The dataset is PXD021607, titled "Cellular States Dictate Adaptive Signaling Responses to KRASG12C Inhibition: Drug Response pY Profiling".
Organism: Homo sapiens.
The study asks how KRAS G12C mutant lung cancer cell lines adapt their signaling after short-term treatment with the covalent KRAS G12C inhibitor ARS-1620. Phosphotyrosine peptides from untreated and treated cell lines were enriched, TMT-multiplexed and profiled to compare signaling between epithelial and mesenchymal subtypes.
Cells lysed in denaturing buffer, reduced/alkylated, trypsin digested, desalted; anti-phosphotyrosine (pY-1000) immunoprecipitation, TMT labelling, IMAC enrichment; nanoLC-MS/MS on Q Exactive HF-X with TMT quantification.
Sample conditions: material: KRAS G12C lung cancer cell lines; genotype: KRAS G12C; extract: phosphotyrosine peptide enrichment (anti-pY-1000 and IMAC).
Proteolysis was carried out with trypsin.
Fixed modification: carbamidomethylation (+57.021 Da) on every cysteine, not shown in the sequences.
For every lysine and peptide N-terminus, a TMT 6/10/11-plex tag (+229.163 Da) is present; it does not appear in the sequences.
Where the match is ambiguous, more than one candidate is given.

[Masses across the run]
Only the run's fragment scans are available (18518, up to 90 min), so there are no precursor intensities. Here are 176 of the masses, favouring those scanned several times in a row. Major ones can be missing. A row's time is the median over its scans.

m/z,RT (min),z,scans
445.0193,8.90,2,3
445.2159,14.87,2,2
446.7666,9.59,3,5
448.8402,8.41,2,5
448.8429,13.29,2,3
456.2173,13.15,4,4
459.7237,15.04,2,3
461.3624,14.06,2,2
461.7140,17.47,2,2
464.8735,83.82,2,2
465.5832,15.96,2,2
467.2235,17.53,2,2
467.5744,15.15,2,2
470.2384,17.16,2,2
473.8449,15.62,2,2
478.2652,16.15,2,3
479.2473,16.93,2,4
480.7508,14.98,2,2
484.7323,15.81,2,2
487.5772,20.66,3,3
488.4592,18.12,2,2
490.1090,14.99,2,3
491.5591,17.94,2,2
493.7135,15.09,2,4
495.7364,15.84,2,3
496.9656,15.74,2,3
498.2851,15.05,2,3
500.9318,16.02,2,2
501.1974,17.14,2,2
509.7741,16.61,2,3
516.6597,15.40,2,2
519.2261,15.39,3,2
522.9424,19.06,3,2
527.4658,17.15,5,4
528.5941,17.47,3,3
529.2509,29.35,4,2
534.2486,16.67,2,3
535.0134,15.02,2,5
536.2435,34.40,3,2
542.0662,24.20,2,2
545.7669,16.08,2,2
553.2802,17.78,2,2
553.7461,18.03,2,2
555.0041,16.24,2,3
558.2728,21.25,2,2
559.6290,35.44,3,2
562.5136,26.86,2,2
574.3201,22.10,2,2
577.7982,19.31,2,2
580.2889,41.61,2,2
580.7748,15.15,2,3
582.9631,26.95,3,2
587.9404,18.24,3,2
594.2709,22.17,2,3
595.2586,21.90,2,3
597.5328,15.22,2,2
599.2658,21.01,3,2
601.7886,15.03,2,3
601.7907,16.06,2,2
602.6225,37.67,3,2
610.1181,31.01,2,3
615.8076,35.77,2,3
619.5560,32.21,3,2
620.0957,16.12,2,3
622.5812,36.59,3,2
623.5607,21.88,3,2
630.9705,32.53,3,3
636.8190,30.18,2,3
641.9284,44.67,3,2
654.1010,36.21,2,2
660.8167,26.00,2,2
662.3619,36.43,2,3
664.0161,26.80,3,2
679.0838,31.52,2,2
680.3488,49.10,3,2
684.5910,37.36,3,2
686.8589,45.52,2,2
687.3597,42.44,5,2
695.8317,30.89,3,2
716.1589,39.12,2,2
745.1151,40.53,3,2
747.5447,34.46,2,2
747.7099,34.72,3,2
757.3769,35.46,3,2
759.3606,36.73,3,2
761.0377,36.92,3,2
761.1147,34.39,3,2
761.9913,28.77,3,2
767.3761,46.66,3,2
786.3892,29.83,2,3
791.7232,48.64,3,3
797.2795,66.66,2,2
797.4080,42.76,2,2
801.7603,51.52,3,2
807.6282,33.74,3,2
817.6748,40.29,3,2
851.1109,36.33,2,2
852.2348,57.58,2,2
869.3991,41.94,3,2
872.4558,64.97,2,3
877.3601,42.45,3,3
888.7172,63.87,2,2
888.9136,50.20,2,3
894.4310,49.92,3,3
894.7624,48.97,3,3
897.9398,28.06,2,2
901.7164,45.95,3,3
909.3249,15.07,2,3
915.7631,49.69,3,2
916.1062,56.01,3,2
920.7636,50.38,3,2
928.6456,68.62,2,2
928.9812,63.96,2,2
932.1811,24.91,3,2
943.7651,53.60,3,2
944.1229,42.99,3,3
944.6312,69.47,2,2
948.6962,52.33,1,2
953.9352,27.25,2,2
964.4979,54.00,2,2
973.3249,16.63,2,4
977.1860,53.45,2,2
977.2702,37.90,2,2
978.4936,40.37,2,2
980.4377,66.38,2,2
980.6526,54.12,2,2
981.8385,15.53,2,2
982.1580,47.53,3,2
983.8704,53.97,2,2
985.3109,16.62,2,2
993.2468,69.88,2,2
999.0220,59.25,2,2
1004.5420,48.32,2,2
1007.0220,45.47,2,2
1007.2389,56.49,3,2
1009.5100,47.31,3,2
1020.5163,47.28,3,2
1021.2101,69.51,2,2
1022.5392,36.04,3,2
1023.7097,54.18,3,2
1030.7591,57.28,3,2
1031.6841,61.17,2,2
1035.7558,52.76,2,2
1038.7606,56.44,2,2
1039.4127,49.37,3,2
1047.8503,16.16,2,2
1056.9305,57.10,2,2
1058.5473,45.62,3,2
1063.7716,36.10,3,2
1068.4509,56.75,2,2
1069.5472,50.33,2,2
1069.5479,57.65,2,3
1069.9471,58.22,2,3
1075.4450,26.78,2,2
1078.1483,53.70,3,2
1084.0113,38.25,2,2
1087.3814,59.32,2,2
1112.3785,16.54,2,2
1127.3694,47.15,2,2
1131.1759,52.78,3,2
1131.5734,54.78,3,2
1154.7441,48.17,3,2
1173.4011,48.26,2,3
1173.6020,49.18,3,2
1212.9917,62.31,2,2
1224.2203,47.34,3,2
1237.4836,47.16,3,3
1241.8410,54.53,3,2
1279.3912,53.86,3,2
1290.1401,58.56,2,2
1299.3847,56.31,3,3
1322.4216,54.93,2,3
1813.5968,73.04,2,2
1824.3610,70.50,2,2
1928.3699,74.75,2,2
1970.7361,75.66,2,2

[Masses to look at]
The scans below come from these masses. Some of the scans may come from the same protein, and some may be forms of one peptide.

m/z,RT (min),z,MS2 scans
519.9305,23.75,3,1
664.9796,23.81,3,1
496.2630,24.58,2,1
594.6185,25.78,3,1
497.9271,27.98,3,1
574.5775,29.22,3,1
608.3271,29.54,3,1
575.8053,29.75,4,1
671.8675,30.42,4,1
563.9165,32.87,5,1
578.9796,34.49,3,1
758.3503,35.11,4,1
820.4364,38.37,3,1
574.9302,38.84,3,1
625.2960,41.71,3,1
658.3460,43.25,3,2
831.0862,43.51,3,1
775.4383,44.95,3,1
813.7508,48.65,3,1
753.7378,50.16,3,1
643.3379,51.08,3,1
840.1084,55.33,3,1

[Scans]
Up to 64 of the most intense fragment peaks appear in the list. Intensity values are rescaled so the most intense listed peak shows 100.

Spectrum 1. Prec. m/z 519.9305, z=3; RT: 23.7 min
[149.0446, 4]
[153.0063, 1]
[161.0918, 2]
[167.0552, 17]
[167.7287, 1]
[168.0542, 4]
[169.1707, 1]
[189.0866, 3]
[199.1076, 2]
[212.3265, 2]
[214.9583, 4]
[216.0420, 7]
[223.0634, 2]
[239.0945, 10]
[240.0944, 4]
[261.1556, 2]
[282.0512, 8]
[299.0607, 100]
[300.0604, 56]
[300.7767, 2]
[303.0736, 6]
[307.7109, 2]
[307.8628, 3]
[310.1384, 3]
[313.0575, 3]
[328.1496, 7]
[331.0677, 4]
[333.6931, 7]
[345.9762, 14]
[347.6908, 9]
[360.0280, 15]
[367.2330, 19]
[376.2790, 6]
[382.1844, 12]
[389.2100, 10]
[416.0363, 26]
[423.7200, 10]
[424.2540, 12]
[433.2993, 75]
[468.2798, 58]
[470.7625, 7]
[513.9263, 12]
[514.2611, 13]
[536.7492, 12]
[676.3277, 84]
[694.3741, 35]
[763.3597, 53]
Identified fragments: 676.3277 -> y3, 433.2993 -> y2, 468.2798 -> b2, 763.3597 -> y4, 694.3741 -> b4, 367.2330 -> b1, 514.2611 -> p-NH3^3+, 513.9263 -> p-H2O^3+, 382.1844 -> y4^2+, 536.7492 -> y7-H2O^2+, 389.2100 -> b5-H2O^2+, 347.6908 -> b4^2+, 216.0420 -> immonium Y(ph), 328.1496 -> int(TPE), 303.0736 -> int(SY[Phospho]-CO), 376.2790 -> y1, 331.0677 -> int(SY[Phospho]), 313.0575 -> int(SY[Phospho]-H2O), 189.0866 -> int(TS), 310.1384 -> int(TPE-H2O), 199.1076 -> int(TP), 161.0918 -> int(TS-CO)
Match: HTPETSY[Phospho]GK [99%]
From: F-BAR and double SH3 domains protein 2 (FCHSD2, O94868)

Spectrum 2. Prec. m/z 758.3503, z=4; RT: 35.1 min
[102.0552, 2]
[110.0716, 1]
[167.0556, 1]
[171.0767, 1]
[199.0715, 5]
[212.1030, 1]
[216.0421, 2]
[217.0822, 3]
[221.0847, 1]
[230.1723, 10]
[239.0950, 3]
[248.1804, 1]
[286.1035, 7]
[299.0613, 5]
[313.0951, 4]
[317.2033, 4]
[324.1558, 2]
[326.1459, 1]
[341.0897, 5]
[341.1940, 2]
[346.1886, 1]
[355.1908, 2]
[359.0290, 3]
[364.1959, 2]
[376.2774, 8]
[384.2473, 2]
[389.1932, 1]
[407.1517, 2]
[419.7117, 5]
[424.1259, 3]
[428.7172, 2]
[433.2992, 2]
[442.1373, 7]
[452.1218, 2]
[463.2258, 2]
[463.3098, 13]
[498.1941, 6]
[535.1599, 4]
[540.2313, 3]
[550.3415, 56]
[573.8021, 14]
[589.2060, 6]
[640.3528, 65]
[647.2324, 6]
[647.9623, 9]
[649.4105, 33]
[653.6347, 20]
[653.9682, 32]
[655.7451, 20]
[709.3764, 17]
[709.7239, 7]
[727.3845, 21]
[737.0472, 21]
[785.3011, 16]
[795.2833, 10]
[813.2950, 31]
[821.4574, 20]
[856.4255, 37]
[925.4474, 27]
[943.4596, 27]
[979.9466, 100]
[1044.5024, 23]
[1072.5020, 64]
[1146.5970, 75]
Identified fragments: 979.9466 -> y15^2+, 1146.5970 -> y9, 640.3528 -> b4, 1072.5020 -> b8, 550.3415 -> y3, 856.4255 -> b6, 649.4105 -> y4, 653.9682 -> y15^3+ 13C, 813.2950 -> int(PY[Phospho]TFSH), 925.4474 -> b7-H2O, 943.4596 -> b7, 1044.5024 -> a8, 727.3845 -> b5, 653.6347 -> y15^3+, 821.4574 -> y6, 709.3764 -> b5-H2O, 573.8021 -> y9^2+, 463.3098 -> y2, 230.1723 -> intact tag, 376.2774 -> y1, 442.1373 -> int(PY[Phospho]T), 498.1941 -> int(PNNGD), 589.2060 -> int(PY[Phospho]TF), 341.0897 -> int(PY[Phospho]), 199.0715 -> int(ES-H2O), 317.2033 -> b1, 313.0951 -> int(PY[Phospho]-CO), 217.0822 -> int(ES), 540.2313 -> int(PPESE), 424.1259 -> int(PY[Phospho]T-H2O), 102.0552 -> immonium E, 216.0421 -> immonium Y(ph), 324.1558 -> int(PPE), 326.1459 -> int(PNN), 212.1030 -> int(PN), 110.0716 -> immonium H
Match: SPPESESEPY[Phospho]TFSHPNNGDVSSK [85%] or SPPESESEPYT[Phospho]FSHPNNGDVSSK [10%] or SPPESESEPYTFS[Phospho]HPNNGDVSSK [5%]
From: CUB domain-containing protein 1 (CDCP1, Q9H5V8)

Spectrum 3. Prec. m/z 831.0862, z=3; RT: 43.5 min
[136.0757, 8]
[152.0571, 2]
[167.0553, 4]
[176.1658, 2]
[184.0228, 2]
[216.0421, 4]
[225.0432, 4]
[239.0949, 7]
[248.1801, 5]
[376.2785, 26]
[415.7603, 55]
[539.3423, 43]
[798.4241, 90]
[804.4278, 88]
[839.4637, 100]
Identified fragments: 839.4637 -> y5, 415.7603 -> b3^2+, 539.3423 -> y2, 376.2785 -> y1, 136.0757 -> immonium Y, 216.0421 -> immonium Y(ph)
Match: QKDGTSFGEY[Phospho]GGWYK with an M+1 precursor [60%] or QKDGTS[Phospho]FGEYGGWYK with an M+1 precursor [15%] or QKDGT[Phospho]SFGEYGGWYK with an M+1 precursor [10%]
From: Kinesin light chain 1 (KLC1, Q07866)

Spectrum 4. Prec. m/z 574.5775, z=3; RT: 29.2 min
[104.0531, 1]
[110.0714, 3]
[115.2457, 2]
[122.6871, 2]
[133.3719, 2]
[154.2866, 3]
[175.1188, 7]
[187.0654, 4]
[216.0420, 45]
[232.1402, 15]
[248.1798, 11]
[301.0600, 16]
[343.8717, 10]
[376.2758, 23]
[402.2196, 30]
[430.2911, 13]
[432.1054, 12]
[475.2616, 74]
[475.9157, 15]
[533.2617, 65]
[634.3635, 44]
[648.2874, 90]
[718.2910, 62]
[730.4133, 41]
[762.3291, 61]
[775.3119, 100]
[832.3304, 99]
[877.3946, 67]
Identified fragments: 775.3119 -> y7, 832.3304 -> y8, 648.2874 -> b4, 475.2616 -> y5, 533.2617 -> b3, 718.2910 -> y6, 762.3291 -> b5, 216.0420 -> immonium Y(ph), 402.2196 -> b2, 301.0600 -> int(GY[Phospho]), 232.1402 -> y2, 175.1188 -> y1, 104.0531 -> immonium M
Match: DGMDNQGGY[Phospho]GSVGR [99%]
From: Heterogeneous nuclear ribonucleoprotein H3 (HNRNPH3, P31942)

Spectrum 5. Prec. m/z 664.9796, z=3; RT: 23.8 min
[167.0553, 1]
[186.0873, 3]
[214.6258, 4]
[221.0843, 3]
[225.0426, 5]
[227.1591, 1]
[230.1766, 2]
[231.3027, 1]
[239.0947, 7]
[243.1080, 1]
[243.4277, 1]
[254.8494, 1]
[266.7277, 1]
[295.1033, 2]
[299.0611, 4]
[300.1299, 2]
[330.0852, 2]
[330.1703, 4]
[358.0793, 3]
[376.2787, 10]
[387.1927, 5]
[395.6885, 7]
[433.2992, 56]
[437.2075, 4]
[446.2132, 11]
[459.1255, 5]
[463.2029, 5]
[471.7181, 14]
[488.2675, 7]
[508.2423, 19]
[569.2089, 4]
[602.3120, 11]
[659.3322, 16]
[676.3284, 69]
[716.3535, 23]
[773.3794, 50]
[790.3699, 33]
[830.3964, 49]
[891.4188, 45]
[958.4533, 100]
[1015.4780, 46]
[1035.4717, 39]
Identified fragments: 958.4533 -> b11, 676.3284 -> y3, 433.2992 -> y2, 773.3794 -> b9, 830.3964 -> b10, 1015.4780 -> b12, 891.4188 -> y5, 1035.4717 -> y7, 790.3699 -> y4, 716.3535 -> b8, 659.3322 -> b7, 602.3120 -> b6, 446.2132 -> y5^2+, 376.2787 -> y1, 395.6885 -> y4^2+, 488.2675 -> b4, 459.1255 -> int(TNY[Phospho]), 437.2075 -> y5-H2O^2+, 358.0793 -> int(NY[Phospho]), 186.0873 -> int(GQ), 300.1299 -> int(GGGQ), 330.0852 -> int(NY[Phospho]-CO), 243.1080 -> int(GGQ)
Match: GSGGGGGGGGQGSTNY[Phospho]GK [99%]
From: Isoform 3 of Heterogeneous nuclear ribonucleoprotein A/B (HNRNPAB, Q99729-3)

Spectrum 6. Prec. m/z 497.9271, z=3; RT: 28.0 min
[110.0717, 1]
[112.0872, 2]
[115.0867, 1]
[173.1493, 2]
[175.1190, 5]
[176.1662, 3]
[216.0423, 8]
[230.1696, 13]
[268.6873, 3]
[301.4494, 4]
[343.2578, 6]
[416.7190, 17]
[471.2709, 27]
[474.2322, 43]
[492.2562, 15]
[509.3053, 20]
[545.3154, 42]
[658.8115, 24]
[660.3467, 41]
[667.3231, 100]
Identified fragments: 474.2322 -> y5^2+, 545.3154 -> b3, 660.3467 -> b4, 509.3053 -> b5^2+, 416.7190 -> y4^2+, 492.2562 -> p-NH3^3+, 230.1696 -> intact tag, 216.0423 -> immonium Y(ph), 343.2578 -> b1, 175.1190 -> y1, 112.0872 -> immonium R-NH3
Match: ISDDKY[Phospho]GR [80%]
From: Coatomer subunit delta (ARCN1, P48444), if the peptide is right

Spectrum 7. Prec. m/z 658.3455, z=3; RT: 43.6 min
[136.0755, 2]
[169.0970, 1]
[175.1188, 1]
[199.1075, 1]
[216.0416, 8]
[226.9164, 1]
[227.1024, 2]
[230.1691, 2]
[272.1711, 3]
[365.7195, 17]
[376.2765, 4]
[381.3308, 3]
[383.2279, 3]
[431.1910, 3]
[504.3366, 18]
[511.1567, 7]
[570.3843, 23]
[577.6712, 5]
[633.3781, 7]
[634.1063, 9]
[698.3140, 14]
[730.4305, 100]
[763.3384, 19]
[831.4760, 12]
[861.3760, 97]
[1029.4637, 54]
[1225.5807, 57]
Identified fragments: 730.4305 -> y4, 861.3760 -> b4, 1225.5807 -> b8-H2O, 1029.4637 -> b6, 504.3366 -> y2, 365.7195 -> y4^2+, 698.3140 -> b3, 831.4760 -> y5, 216.0416 -> immonium Y(ph), 633.3781 -> y3, 376.2765 -> y1, 383.2279 -> int(PALT), 136.0755 -> immonium Y, 227.1024 -> int(PE), 230.1691 -> intact tag, 199.1075 -> int(TP), 169.0970 -> int(PA)
Match: PY[Phospho]QYPALTPEQK [98%]
From: Fructose-bisphosphate aldolase A (ALDOA, P04075)

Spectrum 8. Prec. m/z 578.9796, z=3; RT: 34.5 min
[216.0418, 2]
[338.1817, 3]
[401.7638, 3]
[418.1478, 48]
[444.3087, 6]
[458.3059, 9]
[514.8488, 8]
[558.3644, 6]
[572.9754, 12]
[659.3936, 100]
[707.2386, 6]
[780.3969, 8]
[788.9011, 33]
Identified fragments: 659.3936 -> b9^2+, 418.1478 -> y2, 572.9754 -> p-H2O^3+, 458.3059 -> b5^2+, 514.8488 -> b6^2+, 707.2386 -> y5, 558.3644 -> b7^2+, 401.7638 -> b4^2+, 216.0418 -> immonium Y(ph)
Match: KGTGLLSSDY[Phospho]R [98%]
From: Zinc finger CCCH-type antiviral protein 1 (ZC3HAV1, Q7Z2W4)

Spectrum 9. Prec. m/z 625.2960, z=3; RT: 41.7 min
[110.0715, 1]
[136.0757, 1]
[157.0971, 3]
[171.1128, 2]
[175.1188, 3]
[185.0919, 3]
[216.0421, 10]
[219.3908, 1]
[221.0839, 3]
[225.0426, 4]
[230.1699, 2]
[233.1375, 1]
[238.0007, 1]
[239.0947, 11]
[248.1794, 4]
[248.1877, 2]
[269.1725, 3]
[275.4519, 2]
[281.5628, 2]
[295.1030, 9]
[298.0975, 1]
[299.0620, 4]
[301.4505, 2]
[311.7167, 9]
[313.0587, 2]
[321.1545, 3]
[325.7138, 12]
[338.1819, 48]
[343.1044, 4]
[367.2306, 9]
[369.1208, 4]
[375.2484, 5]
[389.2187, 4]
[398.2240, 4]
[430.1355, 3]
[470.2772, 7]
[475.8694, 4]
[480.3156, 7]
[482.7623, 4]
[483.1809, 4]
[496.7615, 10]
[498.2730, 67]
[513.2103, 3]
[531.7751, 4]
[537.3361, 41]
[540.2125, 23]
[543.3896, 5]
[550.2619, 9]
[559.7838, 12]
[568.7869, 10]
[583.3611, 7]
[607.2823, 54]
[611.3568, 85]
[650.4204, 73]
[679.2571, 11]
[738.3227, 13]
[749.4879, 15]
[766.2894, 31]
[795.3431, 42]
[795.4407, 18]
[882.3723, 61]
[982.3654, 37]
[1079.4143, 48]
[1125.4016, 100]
Identified fragments: 1125.4016 -> y9, 650.4204 -> b4, 882.3723 -> y8, 607.2823 -> y5, 338.1819 -> y2, 795.3431 -> y7, 537.3361 -> b3, 749.4879 -> b5, 738.3227 -> y6, 559.7838 -> b8-H2O^2+, 325.7138 -> b4^2+, 496.7615 -> b6^2+, 568.7869 -> b8^2+, 216.0421 -> immonium Y(ph), 550.2619 -> y4, 367.2306 -> b1, 480.3156 -> b2, 375.2484 -> b5^2+, 343.1044 -> int(VY[Phospho]), 513.2103 -> int(GLVY[Phospho]), 269.1725 -> b3^2+, 175.1188 -> y1, 430.1355 -> int(VY[Phospho]S), 321.1545 -> y2-NH3, 171.1128 -> int(IG), 230.1699 -> intact tag, 110.0715 -> immonium H, 136.0757 -> immonium Y
Match: HIGLVY[Phospho]SGMGPDYR [90%]
From: Proteasome subunit alpha type-2 (PSMA2, P25787)

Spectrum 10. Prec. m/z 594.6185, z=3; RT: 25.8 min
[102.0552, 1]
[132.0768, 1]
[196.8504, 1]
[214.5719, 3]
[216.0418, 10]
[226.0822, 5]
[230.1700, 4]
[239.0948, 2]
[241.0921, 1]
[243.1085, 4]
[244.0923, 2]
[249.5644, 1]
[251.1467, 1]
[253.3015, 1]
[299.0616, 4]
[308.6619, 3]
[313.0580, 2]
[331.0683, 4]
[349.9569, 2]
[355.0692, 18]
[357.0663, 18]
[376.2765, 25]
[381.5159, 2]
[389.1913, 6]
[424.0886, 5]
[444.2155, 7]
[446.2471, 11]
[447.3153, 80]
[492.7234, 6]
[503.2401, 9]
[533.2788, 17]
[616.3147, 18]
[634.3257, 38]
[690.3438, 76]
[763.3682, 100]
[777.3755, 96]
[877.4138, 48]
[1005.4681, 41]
Identified fragments: 763.3682 -> b5, 777.3755 -> y4, 447.3153 -> y2, 690.3438 -> y3, 877.4138 -> b6, 1005.4681 -> b7, 634.3257 -> b4, 376.2765 -> y1, 616.3147 -> b4-H2O, 533.2788 -> b3, 446.2471 -> b2, 216.0418 -> immonium Y(ph), 444.2155 -> y5-H2O^2+, 389.1913 -> y4^2+, 226.0822 -> int(EN-H2O), 243.1085 -> int(NQ), 230.1700 -> intact tag, 331.0683 -> int(SY[Phospho]), 244.0923 -> int(EN), 313.0580 -> int(SY[Phospho]-H2O), 102.0552 -> immonium E
Match: SESTENQSY[Phospho]AK [99%]
From: Erbin (ERBIN, Q96RT1)

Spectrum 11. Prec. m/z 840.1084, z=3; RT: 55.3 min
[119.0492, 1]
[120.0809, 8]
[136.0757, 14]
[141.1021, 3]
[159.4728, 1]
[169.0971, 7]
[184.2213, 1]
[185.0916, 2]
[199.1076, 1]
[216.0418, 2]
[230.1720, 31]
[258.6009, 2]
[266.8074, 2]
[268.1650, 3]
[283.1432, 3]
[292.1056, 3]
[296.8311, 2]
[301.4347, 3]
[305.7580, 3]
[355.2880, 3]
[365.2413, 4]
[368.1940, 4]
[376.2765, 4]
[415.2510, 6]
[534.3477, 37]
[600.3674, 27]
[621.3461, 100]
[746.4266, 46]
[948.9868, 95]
Identified fragments: 621.3461 -> b3, 948.9868 -> y14^2+, 746.4266 -> y5, 534.3477 -> y3, 230.1720 -> intact tag, 600.3674 -> y9^2+, 136.0757 -> immonium Y, 365.2413 -> a1, 376.2765 -> y1, 216.0418 -> immonium Y(ph)
Match: YLDPEY[Phospho]IDRIAIPDASK with an M+1 precursor [90%]
From: Dynactin subunit 3 (DCTN3, O75935)

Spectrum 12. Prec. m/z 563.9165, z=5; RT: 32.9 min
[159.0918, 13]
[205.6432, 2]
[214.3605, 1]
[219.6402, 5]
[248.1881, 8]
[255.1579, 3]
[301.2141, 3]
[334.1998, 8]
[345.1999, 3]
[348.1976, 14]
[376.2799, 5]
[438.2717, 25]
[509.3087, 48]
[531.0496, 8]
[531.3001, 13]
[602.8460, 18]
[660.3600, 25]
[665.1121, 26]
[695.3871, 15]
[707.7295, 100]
Identified fragments: 707.7295 -> y11^3+, 509.3087 -> b3, 438.2717 -> b2, 660.3600 -> y6^2+, 602.8460 -> y5^2+, 695.3871 -> b4, 348.1976 -> b4^2+, 159.0918 -> immonium W, 376.2799 -> y1, 219.6402 -> b2^2+, 301.2141 -> b1, 255.1579 -> b3^2+
Match: AHAWPSPYKDY[Phospho]EVKK [80%] or AHAWPSPY[Phospho]KDYEVKK [5%]
From: Retinoic acid-induced protein 3 (GPRC5A, Q8NFJ5)

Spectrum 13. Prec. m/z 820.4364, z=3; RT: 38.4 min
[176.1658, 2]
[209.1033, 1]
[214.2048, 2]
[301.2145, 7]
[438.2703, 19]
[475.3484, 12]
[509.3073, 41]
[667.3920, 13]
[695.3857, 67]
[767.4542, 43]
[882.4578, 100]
Identified fragments: 882.4578 -> y10^2+, 695.3857 -> b4, 767.4542 -> y4, 509.3073 -> b3, 438.2703 -> b2, 667.3920 -> a4, 475.3484 -> y2, 301.2145 -> b1, 209.1033 -> int(HA)
Match: AHAWPSPY[Phospho]KDYEVK with an M+1 precursor [75%] or AHAWPS[Phospho]PYKDYEVK with an M+1 precursor [10%]
From: Retinoic acid-induced protein 3 (GPRC5A, Q8NFJ5)

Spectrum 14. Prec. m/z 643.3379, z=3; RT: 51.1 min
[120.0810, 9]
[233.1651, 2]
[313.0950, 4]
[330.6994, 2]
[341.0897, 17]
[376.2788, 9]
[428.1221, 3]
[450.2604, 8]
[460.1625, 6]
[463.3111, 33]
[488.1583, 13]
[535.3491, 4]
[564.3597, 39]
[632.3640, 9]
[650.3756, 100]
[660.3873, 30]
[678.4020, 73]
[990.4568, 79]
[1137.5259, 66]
Identified fragments: 650.3756 -> b4, 990.4568 -> b6, 678.4020 -> y4, 1137.5259 -> b7, 564.3597 -> y3, 463.3111 -> y2, 660.3873 -> y4-H2O, 341.0897 -> int(PY[Phospho]), 488.1583 -> int(PY[Phospho]F), 120.0810 -> immonium F, 376.2788 -> y1, 632.3640 -> b4-H2O, 450.2604 -> b2, 535.3491 -> a3, 313.0950 -> int(PY[Phospho]-CO), 428.1221 -> int(SPY[Phospho]), 330.6994 -> y4-H2O^2+
Match: GYISPY[Phospho]FINTSK [99%]
From: 60 kDa heat shock protein, mitochondrial (HSPD1, P10809)

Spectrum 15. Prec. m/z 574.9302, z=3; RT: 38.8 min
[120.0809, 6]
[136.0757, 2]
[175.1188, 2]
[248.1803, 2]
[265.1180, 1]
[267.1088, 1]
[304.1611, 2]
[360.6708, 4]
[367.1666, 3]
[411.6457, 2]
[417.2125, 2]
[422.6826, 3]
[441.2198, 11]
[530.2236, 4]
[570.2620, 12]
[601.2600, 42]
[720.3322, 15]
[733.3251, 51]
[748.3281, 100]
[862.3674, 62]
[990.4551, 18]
Identified fragments: 748.3281 -> b4, 862.3674 -> y6, 733.3251 -> y5, 601.2600 -> b3, 990.4551 -> b6, 720.3322 -> a4, 570.2620 -> y4, 441.2198 -> y3, 120.0809 -> immonium F, 530.2236 -> b2, 367.1666 -> y5^2+, 422.6826 -> y6-H2O^2+, 136.0757 -> immonium Y, 304.1611 -> y2, 175.1188 -> y1, 267.1088 -> int(EH)
Match: GY[Phospho]AFIEYEHER [99%]
From: U1 small nuclear ribonucleoprotein 70 kDa (SNRNP70, P08621)

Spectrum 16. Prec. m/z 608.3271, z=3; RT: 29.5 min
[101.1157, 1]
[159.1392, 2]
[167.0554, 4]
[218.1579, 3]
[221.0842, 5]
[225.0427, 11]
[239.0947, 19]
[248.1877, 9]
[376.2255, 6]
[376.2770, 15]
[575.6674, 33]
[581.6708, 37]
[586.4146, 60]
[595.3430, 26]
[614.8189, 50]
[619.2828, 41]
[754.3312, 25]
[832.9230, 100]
Identified fragments: 586.4146 -> y3, 614.8189 -> y7^2+, 619.2828 -> b7^2+, 575.6674 -> p-H3PO4^3+, 595.3430 -> b3, 376.2770 -> y1, 376.2255 -> b4^2+
Match: HIDRNY[Phospho]EPLK [90%]
From: Epidermal growth factor receptor kinase substrate 8 (EPS8, Q12929)

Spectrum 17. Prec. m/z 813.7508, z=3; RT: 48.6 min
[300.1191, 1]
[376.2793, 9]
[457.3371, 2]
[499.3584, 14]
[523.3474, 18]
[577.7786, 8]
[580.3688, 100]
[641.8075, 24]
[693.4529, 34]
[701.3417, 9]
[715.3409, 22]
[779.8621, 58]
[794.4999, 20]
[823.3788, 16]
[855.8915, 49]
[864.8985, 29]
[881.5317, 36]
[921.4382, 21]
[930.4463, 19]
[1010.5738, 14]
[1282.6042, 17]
Identified fragments: 580.3688 -> y3, 779.8621 -> b10^2+, 881.5317 -> y6, 693.4529 -> y4, 864.8985 -> b12-H2O^2+, 641.8075 -> b8^2+, 715.3409 -> b9^2+, 921.4382 -> b13-H2O^2+, 794.4999 -> y5, 930.4463 -> b13^2+, 523.3474 -> y2, 1282.6042 -> b8, 823.3788 -> b11^2+, 1010.5738 -> y7, 499.3584 -> b2, 376.2793 -> y1, 577.7786 -> b7^2+
Match: IRPGEY[Phospho]EQFESTIGFK [99%]
From: Band 4.1-like protein 1 (EPB41L1, Q9H4G0)

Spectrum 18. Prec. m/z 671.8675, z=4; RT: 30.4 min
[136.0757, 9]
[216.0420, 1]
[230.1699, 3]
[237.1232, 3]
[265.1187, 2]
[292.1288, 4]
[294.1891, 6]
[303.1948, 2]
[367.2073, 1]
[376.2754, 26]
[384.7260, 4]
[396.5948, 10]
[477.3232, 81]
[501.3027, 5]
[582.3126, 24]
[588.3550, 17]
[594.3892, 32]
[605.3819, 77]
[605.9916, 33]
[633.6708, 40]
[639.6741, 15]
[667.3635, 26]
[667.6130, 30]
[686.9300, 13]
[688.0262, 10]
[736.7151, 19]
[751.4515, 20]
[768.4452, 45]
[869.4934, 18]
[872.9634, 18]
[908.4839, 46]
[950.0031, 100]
Identified fragments: 950.0031 -> b12-H2O^2+, 477.3232 -> y2, 605.3819 -> y3, 908.4839 -> b11^2+, 768.4452 -> y4, 605.9916 -> b11^3+, 594.3892 -> b5^2+, 667.6130 -> p-NH3^4+, 667.3635 -> p-H2O^4+, 376.2754 -> y1, 582.3126 -> b10^3+, 751.4515 -> b9^2+, 736.7151 -> b14^3+, 872.9634 -> b10^2+, 869.4934 -> y5, 588.3550 -> y3-NH3, 639.6741 -> b12^3+, 686.9300 -> b8^2+, 396.5948 -> b5^3+, 136.0757 -> immonium Y, 294.1891 -> y3-H2O^2+, 501.3027 -> b9^3+, 384.7260 -> y4^2+, 292.1288 -> int(YQ), 230.1699 -> intact tag, 237.1232 -> int(TY-CO), 303.1948 -> y3^2+, 265.1187 -> int(TY), 216.0420 -> immonium Y(ph)
Match: KGKADGGAEY[Phospho]ATYQTK [99%]
From: Isoform B of Membrane cofactor protein (CD46, P15529-2) (or a close relative)

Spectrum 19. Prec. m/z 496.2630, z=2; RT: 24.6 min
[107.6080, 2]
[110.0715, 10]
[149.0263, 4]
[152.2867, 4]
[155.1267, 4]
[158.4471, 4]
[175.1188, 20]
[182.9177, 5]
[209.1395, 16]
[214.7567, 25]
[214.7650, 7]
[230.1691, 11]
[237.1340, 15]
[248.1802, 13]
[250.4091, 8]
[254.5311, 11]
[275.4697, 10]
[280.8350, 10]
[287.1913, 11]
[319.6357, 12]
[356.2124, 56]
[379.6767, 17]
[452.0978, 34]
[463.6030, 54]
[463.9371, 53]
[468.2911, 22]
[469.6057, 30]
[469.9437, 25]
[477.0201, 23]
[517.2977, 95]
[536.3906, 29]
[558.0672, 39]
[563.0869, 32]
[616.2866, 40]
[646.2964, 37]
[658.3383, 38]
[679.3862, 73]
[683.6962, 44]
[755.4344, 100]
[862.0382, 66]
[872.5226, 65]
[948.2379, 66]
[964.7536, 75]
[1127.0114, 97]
Identified fragments: no assignments
Match: not identified

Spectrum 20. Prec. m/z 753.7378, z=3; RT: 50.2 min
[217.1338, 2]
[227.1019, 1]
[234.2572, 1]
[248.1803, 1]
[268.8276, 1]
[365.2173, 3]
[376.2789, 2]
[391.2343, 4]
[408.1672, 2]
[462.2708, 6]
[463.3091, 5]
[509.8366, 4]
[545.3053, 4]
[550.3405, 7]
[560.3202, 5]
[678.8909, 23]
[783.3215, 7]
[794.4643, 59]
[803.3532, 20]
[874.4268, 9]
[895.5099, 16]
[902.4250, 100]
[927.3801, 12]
Identified fragments: 902.4250 -> b6, 794.4643 -> y5, 678.8909 -> y11^2+, 803.3532 -> b5, 895.5099 -> y6, 874.4268 -> a6, 550.3405 -> y3, 462.2708 -> int(PPPVA), 463.3091 -> y2, 560.3202 -> b4, 391.2343 -> int(VPPP), 365.2173 -> int(PPVA), 376.2789 -> y1
Match: VSSGY[Phospho]VPPPVATPFSSK with an M+1 precursor [95%]
From: Zyxin (ZYX, Q15942)

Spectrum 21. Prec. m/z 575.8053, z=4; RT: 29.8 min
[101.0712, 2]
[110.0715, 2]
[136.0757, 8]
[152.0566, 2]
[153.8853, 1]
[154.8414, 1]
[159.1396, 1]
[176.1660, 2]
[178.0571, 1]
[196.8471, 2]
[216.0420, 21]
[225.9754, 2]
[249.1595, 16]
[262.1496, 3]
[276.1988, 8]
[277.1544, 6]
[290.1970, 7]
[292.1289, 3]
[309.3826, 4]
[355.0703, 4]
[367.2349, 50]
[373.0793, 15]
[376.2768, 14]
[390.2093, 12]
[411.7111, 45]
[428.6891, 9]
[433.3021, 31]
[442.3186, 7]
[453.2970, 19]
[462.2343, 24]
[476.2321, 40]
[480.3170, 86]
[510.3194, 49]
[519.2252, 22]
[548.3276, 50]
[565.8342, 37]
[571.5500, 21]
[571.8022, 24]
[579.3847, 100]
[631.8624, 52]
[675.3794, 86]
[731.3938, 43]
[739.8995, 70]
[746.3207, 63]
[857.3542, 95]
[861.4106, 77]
Identified fragments: 579.3847 -> b3, 675.3794 -> y8^2+, 480.3170 -> b2, 861.4106 -> y10^2+, 739.8995 -> y9^2+, 631.8624 -> y7^2+, 367.2349 -> b1, 548.3276 -> y3, 510.3194 -> y5^2+, 411.7111 -> b4^2+, 731.3938 -> y9-NH3^2+, 476.2321 -> b5^2+, 565.8342 -> y6-NH3^2+, 433.3021 -> y2, 571.8022 -> p-NH3^4+ 13C, 216.0420 -> immonium Y(ph), 571.5500 -> p-NH3^4+, 453.2970 -> y4^2+, 373.0793 -> int(Y[Phospho]E), 376.2768 -> y1, 136.0757 -> immonium Y, 290.1970 -> b3^2+, 355.0703 -> int(Y[Phospho]E-H2O), 110.0715 -> immonium H, 101.0712 -> immonium Q
Match: HLVY[Phospho]ESDQNKDGK [99%]
From: Calumenin (CALU, O43852)

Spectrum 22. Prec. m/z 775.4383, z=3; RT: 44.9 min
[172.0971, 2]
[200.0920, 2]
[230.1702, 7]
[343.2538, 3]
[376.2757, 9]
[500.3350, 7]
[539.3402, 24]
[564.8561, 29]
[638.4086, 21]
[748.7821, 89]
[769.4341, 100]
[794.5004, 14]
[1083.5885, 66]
Identified fragments: 769.4341 -> p-NH3^3+, 564.8561 -> b6^2+, 539.3402 -> y2, 638.4086 -> y3, 794.5004 -> y5, 376.2757 -> y1, 500.3350 -> b5^2+, 230.1702 -> intact tag, 343.2538 -> b1
Match: IEKIGEGTY[Phospho]GVVYK with an M+1 precursor [85%] or IEKIGEGT[Phospho]YGVVYK with an M+1 precursor [10%]
From: Cyclin-dependent kinase 1 (CDK1, P06493)

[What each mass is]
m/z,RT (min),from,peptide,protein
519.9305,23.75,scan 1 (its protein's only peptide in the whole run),HTPETSY[Phospho]GK,FCHSD2 (rests on one peptide)
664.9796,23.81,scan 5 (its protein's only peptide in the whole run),GSGGGGGGGGQGSTNY[Phospho]GK,HNRNPAB (rests on one peptide)
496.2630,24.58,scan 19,unknown,-
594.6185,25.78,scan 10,SESTENQSY[Phospho]AK,ERBIN
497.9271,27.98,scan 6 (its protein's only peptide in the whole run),ISDDKY[Phospho]GR (uncertain),"ARCN1, if the peptide is right (rests on one peptide)"
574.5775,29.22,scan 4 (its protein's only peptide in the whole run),DGMDNQGGY[Phospho]GSVGR,HNRNPH3 (rests on one peptide)
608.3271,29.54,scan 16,HIDRNY[Phospho]EPLK,EPS8
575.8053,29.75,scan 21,HLVY[Phospho]ESDQNKDGK,CALU
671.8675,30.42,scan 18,KGKADGGAEY[Phospho]ATYQTK,CD46 (or a close relative)
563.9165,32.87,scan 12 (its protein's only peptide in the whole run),AHAWPSPYKDY[Phospho]EVKK (site uncertain),GPRC5A (rests on one peptide)
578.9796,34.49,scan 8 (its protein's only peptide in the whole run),KGTGLLSSDY[Phospho]R,ZC3HAV1 (rests on one peptide)
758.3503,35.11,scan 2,SPPESESEPY[Phospho]TFSHPNNGDVSSK (site uncertain),CDCP1
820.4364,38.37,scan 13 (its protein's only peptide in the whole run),AHAWPSPY[Phospho]KDYEVK with an M+1 precursor (site uncertain),GPRC5A (rests on one peptide)
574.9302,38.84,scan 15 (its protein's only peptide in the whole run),GY[Phospho]AFIEYEHER,SNRNP70 (rests on one peptide)
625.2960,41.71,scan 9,HIGLVY[Phospho]SGMGPDYR,PSMA2
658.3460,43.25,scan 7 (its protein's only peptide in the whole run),PY[Phospho]QYPALTPEQK,ALDOA (rests on one peptide)
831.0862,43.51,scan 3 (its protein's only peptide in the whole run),QKDGTSFGEY[Phospho]GGWYK with an M+1 precursor (site uncertain),KLC1 (rests on one peptide)
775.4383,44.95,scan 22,IEKIGEGTY[Phospho]GVVYK with an M+1 precursor (site uncertain),CDK1
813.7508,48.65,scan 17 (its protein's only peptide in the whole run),IRPGEY[Phospho]EQFESTIGFK,EPB41L1 (rests on one peptide)
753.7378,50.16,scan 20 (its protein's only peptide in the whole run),VSSGY[Phospho]VPPPVATPFSSK with an M+1 precursor,ZYX (rests on one peptide)
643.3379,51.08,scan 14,GYISPY[Phospho]FINTSK,HSPD1
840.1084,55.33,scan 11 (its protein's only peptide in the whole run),YLDPEY[Phospho]IDRIAIPDASK with an M+1 precursor,DCTN3 (rests on one peptide)

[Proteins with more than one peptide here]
- Scans 12 and 13: 2 peptides of Retinoic acid-induced protein 3 (GPRC5A, Q8NFJ5). These scans cover residues 340-354 of its 357 residues.